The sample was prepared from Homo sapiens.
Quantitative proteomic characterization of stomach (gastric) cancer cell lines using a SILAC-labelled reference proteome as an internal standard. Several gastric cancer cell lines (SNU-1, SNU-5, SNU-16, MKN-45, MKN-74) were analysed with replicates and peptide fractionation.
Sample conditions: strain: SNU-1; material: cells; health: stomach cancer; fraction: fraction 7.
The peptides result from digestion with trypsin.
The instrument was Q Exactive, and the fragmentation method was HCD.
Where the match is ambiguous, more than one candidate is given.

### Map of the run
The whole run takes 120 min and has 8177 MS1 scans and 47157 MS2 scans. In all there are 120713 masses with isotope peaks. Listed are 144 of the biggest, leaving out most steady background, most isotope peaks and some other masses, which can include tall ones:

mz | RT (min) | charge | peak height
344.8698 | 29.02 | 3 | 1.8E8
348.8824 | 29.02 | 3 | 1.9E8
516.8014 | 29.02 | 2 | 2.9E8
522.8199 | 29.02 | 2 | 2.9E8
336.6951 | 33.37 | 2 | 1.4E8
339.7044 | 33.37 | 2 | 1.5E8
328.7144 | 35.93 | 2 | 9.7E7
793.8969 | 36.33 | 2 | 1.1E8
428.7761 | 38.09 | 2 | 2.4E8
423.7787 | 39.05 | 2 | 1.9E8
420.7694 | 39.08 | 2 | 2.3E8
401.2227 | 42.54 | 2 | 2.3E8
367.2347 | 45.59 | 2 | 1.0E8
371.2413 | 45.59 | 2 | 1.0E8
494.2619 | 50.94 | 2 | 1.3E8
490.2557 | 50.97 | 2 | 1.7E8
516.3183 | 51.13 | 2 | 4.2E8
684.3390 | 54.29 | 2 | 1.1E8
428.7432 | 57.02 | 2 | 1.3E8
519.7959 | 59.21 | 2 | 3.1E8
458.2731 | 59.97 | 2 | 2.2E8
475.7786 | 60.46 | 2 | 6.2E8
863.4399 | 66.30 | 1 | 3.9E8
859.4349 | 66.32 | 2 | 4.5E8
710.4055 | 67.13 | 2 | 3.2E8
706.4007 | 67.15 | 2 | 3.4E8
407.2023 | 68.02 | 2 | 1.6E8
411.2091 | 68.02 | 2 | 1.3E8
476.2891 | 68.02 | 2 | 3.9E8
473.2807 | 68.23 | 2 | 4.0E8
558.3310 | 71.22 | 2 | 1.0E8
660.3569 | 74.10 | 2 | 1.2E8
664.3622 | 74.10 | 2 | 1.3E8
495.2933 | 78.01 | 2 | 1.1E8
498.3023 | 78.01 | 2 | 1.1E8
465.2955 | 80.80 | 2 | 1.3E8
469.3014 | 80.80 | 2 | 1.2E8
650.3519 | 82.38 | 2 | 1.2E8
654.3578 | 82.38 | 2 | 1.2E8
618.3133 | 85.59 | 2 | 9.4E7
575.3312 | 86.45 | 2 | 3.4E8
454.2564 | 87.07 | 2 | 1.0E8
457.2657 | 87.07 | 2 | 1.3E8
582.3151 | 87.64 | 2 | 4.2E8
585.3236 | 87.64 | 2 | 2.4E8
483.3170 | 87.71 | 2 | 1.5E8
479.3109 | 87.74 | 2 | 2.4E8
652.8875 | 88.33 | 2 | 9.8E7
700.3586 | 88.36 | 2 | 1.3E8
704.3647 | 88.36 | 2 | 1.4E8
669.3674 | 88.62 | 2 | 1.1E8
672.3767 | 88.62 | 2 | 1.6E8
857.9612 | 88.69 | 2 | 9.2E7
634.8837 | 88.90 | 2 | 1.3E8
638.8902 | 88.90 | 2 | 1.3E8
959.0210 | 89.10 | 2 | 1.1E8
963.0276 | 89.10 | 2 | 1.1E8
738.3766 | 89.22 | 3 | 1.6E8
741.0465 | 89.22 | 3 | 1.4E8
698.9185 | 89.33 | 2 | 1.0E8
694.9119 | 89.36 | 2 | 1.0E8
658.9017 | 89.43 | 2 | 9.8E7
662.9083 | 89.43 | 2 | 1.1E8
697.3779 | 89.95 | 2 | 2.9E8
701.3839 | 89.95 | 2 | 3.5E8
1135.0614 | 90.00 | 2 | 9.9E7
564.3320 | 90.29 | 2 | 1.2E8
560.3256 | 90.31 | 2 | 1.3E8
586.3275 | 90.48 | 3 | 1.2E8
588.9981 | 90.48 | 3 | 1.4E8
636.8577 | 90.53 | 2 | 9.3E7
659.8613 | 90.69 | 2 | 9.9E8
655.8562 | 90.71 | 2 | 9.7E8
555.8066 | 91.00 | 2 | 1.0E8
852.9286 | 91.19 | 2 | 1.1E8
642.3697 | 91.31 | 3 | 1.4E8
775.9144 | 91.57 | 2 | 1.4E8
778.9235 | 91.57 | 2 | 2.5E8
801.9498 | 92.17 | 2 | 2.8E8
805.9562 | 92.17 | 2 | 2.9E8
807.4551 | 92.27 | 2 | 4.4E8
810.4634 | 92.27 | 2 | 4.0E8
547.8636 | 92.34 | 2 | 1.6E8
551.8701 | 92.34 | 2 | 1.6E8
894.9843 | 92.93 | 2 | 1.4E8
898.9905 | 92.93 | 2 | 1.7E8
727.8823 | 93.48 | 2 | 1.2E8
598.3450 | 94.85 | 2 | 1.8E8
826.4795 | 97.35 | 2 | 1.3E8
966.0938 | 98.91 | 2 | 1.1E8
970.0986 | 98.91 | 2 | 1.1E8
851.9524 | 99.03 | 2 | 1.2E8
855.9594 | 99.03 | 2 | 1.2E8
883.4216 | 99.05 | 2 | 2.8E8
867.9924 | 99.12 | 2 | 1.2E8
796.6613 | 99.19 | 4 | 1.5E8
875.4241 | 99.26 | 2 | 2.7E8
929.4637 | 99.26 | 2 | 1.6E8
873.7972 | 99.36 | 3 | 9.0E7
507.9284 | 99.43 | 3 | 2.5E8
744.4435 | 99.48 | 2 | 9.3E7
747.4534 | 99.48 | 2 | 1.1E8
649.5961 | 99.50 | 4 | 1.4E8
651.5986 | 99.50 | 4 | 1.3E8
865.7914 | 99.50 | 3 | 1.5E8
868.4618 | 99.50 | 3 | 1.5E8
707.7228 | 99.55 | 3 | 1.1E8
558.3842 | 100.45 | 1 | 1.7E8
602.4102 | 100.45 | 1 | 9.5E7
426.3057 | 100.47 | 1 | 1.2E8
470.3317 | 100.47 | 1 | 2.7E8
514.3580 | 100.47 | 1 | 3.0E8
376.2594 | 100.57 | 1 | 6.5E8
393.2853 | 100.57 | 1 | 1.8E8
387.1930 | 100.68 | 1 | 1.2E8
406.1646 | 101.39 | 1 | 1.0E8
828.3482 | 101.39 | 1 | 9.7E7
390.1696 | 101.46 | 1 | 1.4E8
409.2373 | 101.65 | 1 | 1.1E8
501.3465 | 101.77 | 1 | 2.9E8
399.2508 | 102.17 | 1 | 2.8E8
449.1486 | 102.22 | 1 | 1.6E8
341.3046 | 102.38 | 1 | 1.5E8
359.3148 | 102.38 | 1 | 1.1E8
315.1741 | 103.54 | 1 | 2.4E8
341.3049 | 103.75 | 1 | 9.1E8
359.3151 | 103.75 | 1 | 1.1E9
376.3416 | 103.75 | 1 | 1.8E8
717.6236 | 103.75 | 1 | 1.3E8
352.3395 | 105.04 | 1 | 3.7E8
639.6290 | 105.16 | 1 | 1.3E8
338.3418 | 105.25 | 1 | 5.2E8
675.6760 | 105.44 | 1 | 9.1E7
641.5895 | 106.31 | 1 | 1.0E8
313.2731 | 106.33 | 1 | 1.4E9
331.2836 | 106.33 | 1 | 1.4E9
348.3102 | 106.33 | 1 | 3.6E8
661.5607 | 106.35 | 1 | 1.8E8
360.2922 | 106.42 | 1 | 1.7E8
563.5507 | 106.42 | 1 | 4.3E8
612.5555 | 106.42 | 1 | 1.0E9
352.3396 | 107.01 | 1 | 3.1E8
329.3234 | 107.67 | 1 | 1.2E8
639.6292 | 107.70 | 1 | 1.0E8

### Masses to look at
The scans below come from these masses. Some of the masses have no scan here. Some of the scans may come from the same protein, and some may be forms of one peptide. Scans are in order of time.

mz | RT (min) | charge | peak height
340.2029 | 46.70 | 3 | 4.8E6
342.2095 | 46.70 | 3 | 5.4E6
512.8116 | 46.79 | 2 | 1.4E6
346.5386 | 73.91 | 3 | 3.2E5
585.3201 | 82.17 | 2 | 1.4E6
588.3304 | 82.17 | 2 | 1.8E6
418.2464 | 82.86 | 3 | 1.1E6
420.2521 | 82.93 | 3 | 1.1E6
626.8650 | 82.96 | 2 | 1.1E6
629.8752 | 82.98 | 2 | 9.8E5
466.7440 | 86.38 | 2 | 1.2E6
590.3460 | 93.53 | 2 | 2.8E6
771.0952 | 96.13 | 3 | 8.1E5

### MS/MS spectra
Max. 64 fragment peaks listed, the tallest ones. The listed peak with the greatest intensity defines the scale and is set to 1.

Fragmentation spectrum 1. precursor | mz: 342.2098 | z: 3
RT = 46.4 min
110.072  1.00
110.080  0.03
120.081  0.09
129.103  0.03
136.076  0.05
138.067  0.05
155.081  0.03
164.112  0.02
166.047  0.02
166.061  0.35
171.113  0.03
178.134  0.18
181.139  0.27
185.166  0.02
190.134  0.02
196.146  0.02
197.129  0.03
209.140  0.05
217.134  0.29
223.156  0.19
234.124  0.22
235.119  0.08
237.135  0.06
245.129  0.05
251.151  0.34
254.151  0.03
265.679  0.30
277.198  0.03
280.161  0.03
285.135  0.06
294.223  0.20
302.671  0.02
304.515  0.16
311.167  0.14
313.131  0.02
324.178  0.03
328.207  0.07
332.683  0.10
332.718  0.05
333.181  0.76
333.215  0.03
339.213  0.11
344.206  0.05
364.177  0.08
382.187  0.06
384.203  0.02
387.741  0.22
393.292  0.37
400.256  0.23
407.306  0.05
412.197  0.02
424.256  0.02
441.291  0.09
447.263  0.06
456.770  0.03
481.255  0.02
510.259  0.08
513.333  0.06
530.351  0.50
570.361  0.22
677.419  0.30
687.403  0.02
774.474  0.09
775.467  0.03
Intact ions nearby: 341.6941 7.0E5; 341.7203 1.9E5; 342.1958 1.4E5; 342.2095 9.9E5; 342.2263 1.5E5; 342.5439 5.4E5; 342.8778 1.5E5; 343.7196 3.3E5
Match: LHPFHVIR[Label:13C(6)], probability 99%
Peak identities: 110.072 [immonium H], 120.081 [immonium F], 164.112 [y1-NH3], 181.139 [y1], 209.140 [int. HV-CO], 217.134 [int. PF-CO], 223.156 [a2], 235.119 [int. HP], 237.135 [int. HV], 245.129 [int. PF], 251.151 [b2], 265.679 [y4 2+], 277.198 [y2-NH3], 285.135 [int. FH], 294.223 [y2], 304.515 [y7 3+], 339.213 [y5 2+], 382.187 [int. HPF], 384.203 [int. FHV], 387.741 [y6 2+], 393.292 [y3], 481.255 [int. PFHV], 530.351 [y4], 677.419 [y5], 774.474 [y6]

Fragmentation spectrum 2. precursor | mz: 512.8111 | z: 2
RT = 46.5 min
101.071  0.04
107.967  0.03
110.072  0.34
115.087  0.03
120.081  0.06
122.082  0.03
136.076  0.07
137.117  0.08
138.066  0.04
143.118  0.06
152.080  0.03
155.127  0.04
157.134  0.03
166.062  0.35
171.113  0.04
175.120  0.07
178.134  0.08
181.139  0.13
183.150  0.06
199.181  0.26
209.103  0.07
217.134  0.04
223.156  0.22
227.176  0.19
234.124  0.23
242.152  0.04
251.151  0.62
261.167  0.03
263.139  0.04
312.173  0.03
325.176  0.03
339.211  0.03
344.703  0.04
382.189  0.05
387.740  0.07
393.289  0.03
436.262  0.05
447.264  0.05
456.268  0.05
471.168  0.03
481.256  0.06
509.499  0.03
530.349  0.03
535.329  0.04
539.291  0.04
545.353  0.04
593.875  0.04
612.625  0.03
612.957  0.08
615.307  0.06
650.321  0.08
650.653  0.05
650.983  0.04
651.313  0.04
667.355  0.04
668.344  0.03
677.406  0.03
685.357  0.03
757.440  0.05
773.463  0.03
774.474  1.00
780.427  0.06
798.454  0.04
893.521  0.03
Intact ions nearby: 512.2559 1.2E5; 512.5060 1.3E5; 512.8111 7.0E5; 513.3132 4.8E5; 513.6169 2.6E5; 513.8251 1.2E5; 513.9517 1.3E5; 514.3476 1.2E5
Same neutral mass as scan 1, in a different charge state and at about the same time. Recurring here: scan 1's b2, y1, y3, y4, y5, y5 2+, y6 and y6 2+.
Match: LHPFHVIR[Label:13C(6)], probability 99%
Peak identities: 110.072 [immonium H], 120.081 [immonium F], 181.139 [y1], 223.156 [a2], 251.151 [b2], 339.211 [y5 2+], 382.189 [int. HPF], 387.740 [y6 2+], 393.289 [y3], 456.268 [y7 2+], 481.256 [int. PFHV], 530.349 [y4], 677.406 [y5], 757.440 [y6-NH3], 774.474 [y6]

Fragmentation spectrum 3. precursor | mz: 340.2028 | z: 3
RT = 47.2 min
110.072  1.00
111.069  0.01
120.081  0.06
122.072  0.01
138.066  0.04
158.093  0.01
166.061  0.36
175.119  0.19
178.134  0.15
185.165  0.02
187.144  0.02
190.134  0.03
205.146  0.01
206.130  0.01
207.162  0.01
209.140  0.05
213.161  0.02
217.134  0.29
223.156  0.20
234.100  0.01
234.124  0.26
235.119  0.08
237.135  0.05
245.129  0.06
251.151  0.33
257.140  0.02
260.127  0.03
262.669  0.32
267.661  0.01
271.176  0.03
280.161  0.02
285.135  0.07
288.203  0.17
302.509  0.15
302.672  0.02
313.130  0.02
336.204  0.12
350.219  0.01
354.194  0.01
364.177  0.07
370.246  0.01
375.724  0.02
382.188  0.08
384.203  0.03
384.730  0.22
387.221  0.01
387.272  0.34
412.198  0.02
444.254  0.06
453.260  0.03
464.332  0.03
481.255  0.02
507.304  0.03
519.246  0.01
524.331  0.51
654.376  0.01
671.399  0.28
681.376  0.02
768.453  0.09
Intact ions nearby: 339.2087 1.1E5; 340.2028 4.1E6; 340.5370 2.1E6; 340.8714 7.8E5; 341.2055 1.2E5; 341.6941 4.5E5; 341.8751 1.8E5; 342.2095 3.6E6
Relative to scan 1, this peptide measures about 6.02 Da lighter. Shared peaks include that scan's b2. Moved by the same mass, divided by the ion's charge: that scan's y1 to 175.119, y2 to 288.203, y3 to 387.272, y4 to 524.331, y4 2+ to 262.669.
Match: LHPFHVIR, probability 99%
Peak identities: 110.072 [immonium H], 120.081 [immonium F], 158.093 [y1-NH3], 175.119 [y1], 185.165 [int. VI-CO], 209.140 [int. HV-CO], 213.161 [int. VI], 217.134 [int. PF-CO], 223.156 [a2], 235.119 [int. HP], 237.135 [int. HV], 245.129 [int. PF], 251.151 [b2], 257.140 [int. FH-CO], 262.669 [y4 2+], 271.176 [y2-NH3], 285.135 [int. FH], 288.203 [y2], 302.509 [y7 3+], 336.204 [y5 2+], 350.219 [int. HVI], 370.246 [y3-NH3], 382.188 [int. HPF], 384.203 [int. FHV], 384.730 [y6 2+], 387.272 [y3], 453.260 [y7 2+], 481.255 [int. PFHV], 507.304 [y4-NH3], 519.246 [int. HPFH], 524.331 [y4], 654.376 [y5-NH3], 671.399 [y5], 768.453 [y6]

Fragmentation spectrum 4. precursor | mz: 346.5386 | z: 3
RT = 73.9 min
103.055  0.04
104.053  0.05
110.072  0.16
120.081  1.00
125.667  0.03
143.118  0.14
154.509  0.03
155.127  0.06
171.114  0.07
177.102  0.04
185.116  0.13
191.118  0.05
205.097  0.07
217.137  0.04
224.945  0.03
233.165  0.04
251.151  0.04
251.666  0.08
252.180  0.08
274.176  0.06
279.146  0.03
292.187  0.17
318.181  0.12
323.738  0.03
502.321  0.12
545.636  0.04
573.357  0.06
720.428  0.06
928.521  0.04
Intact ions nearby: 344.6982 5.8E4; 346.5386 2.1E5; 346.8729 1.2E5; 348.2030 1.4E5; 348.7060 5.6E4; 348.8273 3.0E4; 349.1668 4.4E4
Match: FGLFAPIHK[Label:13C(6)15N(2)], probability 99%
Peak identities: 110.072 [immonium H], 120.081 [immonium F], 143.118 [int. GL-CO], 155.127 [y1], 171.114 [int. GL], 177.102 [a2], 205.097 [b2], 251.151 [int. IH], 251.666 [y4 2+], 274.176 [y2-H2O], 292.187 [y2], 318.181 [b3], 502.321 [y4], 573.357 [y5], 720.428 [y6]

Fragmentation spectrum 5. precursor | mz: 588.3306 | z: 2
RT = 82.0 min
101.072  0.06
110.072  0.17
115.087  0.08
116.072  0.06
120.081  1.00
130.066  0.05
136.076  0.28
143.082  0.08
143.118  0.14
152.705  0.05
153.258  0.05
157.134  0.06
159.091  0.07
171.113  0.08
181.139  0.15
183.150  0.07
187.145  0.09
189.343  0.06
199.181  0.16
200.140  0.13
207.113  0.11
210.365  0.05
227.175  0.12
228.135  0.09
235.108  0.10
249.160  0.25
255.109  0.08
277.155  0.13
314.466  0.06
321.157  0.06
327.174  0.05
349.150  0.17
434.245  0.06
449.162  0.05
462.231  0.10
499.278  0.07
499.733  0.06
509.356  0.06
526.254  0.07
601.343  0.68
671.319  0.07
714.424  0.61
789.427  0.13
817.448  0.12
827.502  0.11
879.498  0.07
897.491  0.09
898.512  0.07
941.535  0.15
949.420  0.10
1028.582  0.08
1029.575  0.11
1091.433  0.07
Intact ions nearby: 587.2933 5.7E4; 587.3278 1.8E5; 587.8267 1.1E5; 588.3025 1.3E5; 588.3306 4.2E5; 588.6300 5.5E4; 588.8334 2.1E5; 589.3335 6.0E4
Match: FSNLLGTVYR[Label:13C(6)], probability 99%
Peak identities: 120.081 [immonium F], 136.076 [immonium Y], 143.118 [int. LG-CO], 171.113 [int. LG], 181.139 [y1], 199.181 [int. LL-CO], 200.140 [int. NL-CO], 207.113 [a2], 227.175 [int. LL], 228.135 [int. NL], 235.108 [b2], 321.157 [a3], 327.174 [y2-NH3], 349.150 [b3], 462.231 [b4], 601.343 [y5], 714.424 [y6], 827.502 [y7], 941.535 [y8], 1028.582 [y9]

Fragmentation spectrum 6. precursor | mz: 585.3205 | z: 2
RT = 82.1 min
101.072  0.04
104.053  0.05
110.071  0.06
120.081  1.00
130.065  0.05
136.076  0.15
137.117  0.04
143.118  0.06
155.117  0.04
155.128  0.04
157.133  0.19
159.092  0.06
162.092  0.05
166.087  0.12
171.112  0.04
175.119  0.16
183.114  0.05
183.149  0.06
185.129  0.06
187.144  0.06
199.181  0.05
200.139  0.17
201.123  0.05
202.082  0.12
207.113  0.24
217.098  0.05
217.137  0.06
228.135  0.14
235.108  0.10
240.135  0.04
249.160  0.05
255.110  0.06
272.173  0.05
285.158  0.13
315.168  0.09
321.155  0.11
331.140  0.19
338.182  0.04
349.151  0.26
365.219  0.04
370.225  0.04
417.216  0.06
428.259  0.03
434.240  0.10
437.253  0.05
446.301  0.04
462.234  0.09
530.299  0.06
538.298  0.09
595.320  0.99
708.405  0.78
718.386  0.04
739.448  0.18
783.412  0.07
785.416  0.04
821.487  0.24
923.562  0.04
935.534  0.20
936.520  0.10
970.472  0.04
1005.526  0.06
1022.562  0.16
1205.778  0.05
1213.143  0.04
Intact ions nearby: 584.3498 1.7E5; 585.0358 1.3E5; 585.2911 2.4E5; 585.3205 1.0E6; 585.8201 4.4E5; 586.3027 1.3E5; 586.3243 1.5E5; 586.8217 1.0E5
Compared with scan 5, the neutral mass is about 6.02 Da lighter. Shared peaks include scan 5's b2, b3 and b4. Moved by the same mass: that scan's y1 to 175.119, y5 to 595.320, y6 to 708.405, y7 to 821.487, y8 to 935.534.
Match: FSNLLGTVYR, probability 99%
Peak identities: 120.081 [immonium F], 136.076 [immonium Y], 143.118 [int. LG-CO], 171.112 [int. LG], 175.119 [y1], 183.114 [int. TV-H2O], 200.139 [int. NL-CO], 201.123 [int. TV], 202.082 [int. SN], 207.113 [a2], 217.098 [b2-H2O], 228.135 [int. NL], 235.108 [b2], 315.168 [int. SNL], 321.155 [a3], 331.140 [b3-H2O], 338.182 [y2], 349.151 [b3], 434.240 [a4], 437.253 [y3], 462.234 [b4], 538.298 [y4], 595.320 [y5], 708.405 [y6], 821.487 [y7], 935.534 [y8], 1005.526 [y9-NH3], 1022.562 [y9]

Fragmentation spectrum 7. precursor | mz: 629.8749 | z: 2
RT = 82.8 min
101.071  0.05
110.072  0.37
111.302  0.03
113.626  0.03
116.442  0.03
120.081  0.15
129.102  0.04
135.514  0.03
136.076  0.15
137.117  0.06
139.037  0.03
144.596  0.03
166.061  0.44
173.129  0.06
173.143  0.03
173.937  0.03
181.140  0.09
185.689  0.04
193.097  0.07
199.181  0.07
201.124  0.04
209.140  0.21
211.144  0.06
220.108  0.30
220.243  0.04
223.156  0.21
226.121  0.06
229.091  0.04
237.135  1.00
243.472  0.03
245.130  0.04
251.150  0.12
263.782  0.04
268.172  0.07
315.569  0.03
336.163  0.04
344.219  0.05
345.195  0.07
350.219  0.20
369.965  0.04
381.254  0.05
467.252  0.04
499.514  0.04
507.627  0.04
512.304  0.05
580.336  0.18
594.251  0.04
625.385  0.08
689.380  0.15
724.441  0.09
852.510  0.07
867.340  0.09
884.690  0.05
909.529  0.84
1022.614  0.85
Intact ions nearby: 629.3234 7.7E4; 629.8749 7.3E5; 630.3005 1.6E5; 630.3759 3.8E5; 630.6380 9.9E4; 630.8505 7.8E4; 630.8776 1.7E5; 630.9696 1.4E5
Match: VHIGQVIMSIR[Label:13C(6)], probability 99%
Peak identities: 101.071 [immonium Q], 110.072 [immonium H], 173.129 [int. SI-CO], 181.140 [y1], 201.124 [int. SI], 209.140 [a2], 223.156 [int. HI-CO], 237.135 [b2], 245.130 [int. IM], 251.150 [int. HI], 350.219 [b3], 381.254 [y3], 580.336 [y10 2+], 625.385 [y5], 852.510 [y7], 909.529 [y8], 1022.614 [y9]

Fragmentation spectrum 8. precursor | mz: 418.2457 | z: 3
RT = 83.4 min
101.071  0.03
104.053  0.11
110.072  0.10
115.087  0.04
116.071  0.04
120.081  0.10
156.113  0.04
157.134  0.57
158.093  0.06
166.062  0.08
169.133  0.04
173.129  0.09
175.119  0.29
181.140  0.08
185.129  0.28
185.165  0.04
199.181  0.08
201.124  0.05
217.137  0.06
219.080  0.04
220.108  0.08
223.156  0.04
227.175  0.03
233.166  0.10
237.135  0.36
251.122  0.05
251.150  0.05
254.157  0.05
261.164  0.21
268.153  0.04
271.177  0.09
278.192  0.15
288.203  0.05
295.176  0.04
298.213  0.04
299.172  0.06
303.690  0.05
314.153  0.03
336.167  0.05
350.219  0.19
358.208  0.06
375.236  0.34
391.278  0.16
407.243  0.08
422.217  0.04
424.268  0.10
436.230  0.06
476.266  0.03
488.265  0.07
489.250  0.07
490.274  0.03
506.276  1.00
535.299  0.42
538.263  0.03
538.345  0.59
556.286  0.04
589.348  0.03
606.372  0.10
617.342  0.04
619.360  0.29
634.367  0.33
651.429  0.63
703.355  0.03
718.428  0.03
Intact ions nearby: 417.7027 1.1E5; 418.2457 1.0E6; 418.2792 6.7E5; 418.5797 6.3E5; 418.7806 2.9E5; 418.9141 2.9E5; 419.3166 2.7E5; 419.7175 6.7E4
Relative to scan 7, the neutral mass is about 6.02 Da lighter. The peaks in common include that scan's b2 and b3. Moved by the same mass: that scan's y1 to 175.119, y3 to 375.236, y5 to 619.360.
Match: VHIGQVIMSIR, probability 99%
Peak identities: 101.071 [immonium Q], 104.053 [immonium M], 110.072 [immonium H], 158.093 [y1-NH3], 173.129 [int. SI-CO], 175.119 [y1], 201.124 [int. SI], 219.080 [int. MS], 223.156 [int. HI-CO], 237.135 [b2], 251.150 [int. HI], 268.153 [b5 2+], 271.177 [y2-NH3], 288.203 [y2], 299.172 [int. IGQ], 350.219 [b3], 358.208 [y3-NH3], 375.236 [y3], 407.243 [b4], 436.230 [int. HIGQ], 488.265 [y4-H2O], 489.250 [y4-NH3], 506.276 [y4], 535.299 [b5], 606.372 [a6], 617.342 [b6-NH3], 619.360 [y5], 634.367 [b6], 718.428 [y6]

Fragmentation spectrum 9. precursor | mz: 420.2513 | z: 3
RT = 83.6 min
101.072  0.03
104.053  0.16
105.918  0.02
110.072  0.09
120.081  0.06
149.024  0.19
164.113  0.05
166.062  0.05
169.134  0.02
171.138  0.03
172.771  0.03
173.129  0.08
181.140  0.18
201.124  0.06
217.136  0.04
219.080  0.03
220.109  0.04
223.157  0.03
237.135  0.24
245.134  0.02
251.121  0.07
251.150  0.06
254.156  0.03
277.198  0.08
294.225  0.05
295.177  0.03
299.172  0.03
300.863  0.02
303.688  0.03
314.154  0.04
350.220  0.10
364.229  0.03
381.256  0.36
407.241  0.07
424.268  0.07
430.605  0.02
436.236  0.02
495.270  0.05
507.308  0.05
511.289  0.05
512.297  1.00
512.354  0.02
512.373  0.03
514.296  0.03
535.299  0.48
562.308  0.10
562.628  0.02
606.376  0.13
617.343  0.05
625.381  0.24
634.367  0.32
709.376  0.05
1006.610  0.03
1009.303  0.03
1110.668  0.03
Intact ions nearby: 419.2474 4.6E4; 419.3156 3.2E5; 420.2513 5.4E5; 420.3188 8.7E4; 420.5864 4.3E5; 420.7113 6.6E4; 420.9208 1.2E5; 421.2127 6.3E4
Same neutral mass as scan 7, in a different charge state. Recurring here: scan 7's b2, b3, y1, y3 and y5.
Match: VHIGQVIMSIR[Label:13C(6)], probability 99%
Peak identities: 101.072 [immonium Q], 104.053 [immonium M], 110.072 [immonium H], 164.113 [y1-NH3], 173.129 [int. SI-CO], 181.140 [y1], 201.124 [int. SI], 217.136 [int. IM-CO], 219.080 [int. MS], 223.157 [int. HI-CO], 237.135 [b2], 245.134 [int. IM], 251.150 [int. HI], 277.198 [y2-NH3], 294.225 [y2], 299.172 [int. IGQ], 350.220 [b3], 364.229 [y3-NH3], 381.256 [y3], 407.241 [b4], 495.270 [y4-NH3], 507.308 [a5], 512.297 [y4], 535.299 [b5], 606.376 [a6], 617.343 [b6-NH3], 625.381 [y5], 634.367 [b6]

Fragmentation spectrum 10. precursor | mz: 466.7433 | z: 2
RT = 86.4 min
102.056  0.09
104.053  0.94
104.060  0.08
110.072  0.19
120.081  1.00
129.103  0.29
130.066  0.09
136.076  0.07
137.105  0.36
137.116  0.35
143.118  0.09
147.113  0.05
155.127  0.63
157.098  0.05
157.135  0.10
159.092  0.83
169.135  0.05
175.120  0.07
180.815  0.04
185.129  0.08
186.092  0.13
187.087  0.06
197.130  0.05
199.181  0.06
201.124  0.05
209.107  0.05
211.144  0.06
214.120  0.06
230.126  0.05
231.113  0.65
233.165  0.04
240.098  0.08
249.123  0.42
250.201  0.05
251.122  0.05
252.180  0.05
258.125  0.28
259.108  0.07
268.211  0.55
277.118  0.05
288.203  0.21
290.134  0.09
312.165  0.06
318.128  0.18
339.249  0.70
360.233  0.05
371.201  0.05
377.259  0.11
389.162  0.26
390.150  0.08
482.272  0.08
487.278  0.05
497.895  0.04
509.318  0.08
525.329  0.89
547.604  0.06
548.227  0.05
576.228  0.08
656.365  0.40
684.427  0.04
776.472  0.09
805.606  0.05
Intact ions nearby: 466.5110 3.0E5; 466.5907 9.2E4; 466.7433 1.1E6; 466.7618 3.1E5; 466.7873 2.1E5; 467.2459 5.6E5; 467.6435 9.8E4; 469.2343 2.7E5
Match: EFMWALK[Label:13C(6)15N(2)], probability 99%
Peak identities: 102.056 [a1], 104.053 [immonium M], 120.081 [immonium F], 137.116 [y1-H2O], 155.127 [y1], 157.135 [int. AL-CO], 159.092 [immonium W], 185.129 [int. AL], 249.123 [a2], 250.201 [y2-H2O], 258.125 [int. WA], 259.108 [b2-H2O], 268.211 [y2], 277.118 [b2], 290.134 [int. MW-CO], 318.128 [int. MW], 339.249 [y3], 389.162 [int. MWA], 390.150 [b3-H2O], 525.329 [y4], 576.228 [b4-H2O], 656.365 [y5]

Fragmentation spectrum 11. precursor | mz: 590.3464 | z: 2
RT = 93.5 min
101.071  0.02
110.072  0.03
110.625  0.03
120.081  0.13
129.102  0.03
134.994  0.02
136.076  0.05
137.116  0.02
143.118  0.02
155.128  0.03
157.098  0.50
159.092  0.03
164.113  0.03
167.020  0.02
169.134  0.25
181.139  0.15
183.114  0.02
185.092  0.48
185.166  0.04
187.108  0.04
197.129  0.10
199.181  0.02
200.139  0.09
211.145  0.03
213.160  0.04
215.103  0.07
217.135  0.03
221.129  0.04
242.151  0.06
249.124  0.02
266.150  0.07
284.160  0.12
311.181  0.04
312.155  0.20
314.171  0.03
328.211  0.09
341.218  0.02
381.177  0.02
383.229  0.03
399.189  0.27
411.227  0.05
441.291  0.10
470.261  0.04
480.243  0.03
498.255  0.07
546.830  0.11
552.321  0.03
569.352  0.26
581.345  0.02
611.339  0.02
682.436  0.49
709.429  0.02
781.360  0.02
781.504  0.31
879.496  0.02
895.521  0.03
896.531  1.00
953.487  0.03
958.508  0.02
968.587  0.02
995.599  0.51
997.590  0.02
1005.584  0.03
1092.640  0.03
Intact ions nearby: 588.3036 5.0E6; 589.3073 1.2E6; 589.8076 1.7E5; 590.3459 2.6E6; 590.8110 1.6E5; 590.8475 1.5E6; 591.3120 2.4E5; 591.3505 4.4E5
Match: SPVDVLQIFR[Label:13C(6)], probability 99%
Peak identities: 101.071 [immonium Q], 120.081 [immonium F], 157.098 [a2], 164.113 [y1-NH3], 169.134 [int. PV-CO], 181.139 [y1], 185.092 [b2], 185.166 [int. VL-CO], 187.108 [int. VD-CO], 197.129 [int. PV], 213.160 [int. VL], 215.103 [int. VD], 242.151 [int. LQ], 266.150 [b3-H2O], 284.160 [b3], 311.181 [y2-NH3], 312.155 [int. PVD], 314.171 [int. VDV], 328.211 [y2], 341.218 [int. VLQ], 381.177 [b4-H2O], 399.189 [b4], 411.227 [int. PVDV], 441.291 [y3], 470.261 [a5], 480.243 [b5-H2O], 498.255 [b5], 546.830 [y9 2+], 552.321 [y4-NH3], 569.352 [y4], 581.345 [parent-H2O 2+], 611.339 [b6], 682.436 [y5], 781.504 [y6], 896.531 [y7], 995.599 [y8]

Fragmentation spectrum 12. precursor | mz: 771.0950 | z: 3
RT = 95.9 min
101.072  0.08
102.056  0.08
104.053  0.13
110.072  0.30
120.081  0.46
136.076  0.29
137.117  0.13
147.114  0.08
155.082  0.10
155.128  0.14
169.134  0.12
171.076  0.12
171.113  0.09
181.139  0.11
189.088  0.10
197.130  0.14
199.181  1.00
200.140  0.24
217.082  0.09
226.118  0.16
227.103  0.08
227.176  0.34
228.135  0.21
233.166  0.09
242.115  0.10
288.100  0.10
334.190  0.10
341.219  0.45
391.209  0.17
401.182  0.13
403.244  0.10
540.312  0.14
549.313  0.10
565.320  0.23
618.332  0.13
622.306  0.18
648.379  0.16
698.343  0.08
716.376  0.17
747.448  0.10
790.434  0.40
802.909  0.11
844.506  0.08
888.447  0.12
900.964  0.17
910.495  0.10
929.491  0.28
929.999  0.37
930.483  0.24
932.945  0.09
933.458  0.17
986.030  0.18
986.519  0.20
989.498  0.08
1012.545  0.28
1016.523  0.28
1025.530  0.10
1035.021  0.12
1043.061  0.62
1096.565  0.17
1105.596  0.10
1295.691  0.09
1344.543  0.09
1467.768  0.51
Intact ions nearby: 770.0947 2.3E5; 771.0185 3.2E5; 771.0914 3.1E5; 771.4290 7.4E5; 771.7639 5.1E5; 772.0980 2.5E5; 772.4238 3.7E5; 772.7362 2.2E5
Match: IINLGPVHPGPLSPEPQPMGVR[Label:13C(6)], probability 90%
Peak identities: 101.072 [immonium Q], 102.056 [immonium E], 104.053 [immonium M], 110.072 [immonium H], 155.082 [int. GP], 169.134 [int. PV-CO], 171.113 [int. LG], 181.139 [y1], 197.130 [int. PV], 199.181 [a2], 200.140 [int. IN-CO], 226.118 [int. PQ], 227.103 [int. PE], 227.176 [b2], 228.135 [int. IN], 334.190 [int. PVH], 341.219 [b3], 391.209 [int. GPVH], 565.320 [y5], 648.379 [b13 2+], 790.434 [y7], 802.909 [y15 2+], 844.506 [b8], 900.964 [y17 2+], 929.491 [y18 2+], 929.999 [y18 2+ 13C], 986.030 [y19 2+], 1016.523 [y9], 1043.061 [y20 2+], 1295.691 [y12-H2O], 1467.768 [y14]

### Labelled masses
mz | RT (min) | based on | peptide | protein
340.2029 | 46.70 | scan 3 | LHPFHVIR | RPL10L (or a close relative)
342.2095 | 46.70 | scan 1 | LHPFHVIR[Label:13C(6)] | RPL10L (or a close relative)
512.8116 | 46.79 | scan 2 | LHPFHVIR[Label:13C(6)] | RPL10L (or a close relative)
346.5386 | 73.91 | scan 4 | FGLFAPIHK[Label:13C(6)15N(2)] | CLIP2
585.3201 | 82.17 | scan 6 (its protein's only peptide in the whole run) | FSNLLGTVYR | PWP2 (rests on one peptide)
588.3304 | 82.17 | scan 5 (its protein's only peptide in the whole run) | FSNLLGTVYR[Label:13C(6)] | PWP2 (rests on one peptide)
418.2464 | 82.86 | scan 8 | VHIGQVIMSIR | RPL10L (or a close relative)
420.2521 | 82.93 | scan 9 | VHIGQVIMSIR[Label:13C(6)] | RPL10L (or a close relative)
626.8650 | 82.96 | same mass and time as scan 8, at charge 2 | VHIGQVIMSIR | RPL10L (or a close relative)
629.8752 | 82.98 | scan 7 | VHIGQVIMSIR[Label:13C(6)] | RPL10L (or a close relative)
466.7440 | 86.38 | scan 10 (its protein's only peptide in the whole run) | EFMWALK[Label:13C(6)15N(2)] | MTPN (rests on one peptide)
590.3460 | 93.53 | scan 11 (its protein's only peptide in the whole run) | SPVDVLQIFR[Label:13C(6)] | PARP4 (rests on one peptide)
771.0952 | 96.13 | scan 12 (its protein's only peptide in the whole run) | IINLGPVHPGPLSPEPQPMGVR[Label:13C(6)] | PIP4P1 (rests on one peptide)

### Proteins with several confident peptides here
- Scans 1, 2, 3, 7, 8 and 9: 2 peptides of Ribosomal protein uL16-like (RPL10L, Q96L21). These scans cover residues 91-98 and 129-139 of its 214 residues. Each could also come from a close relative.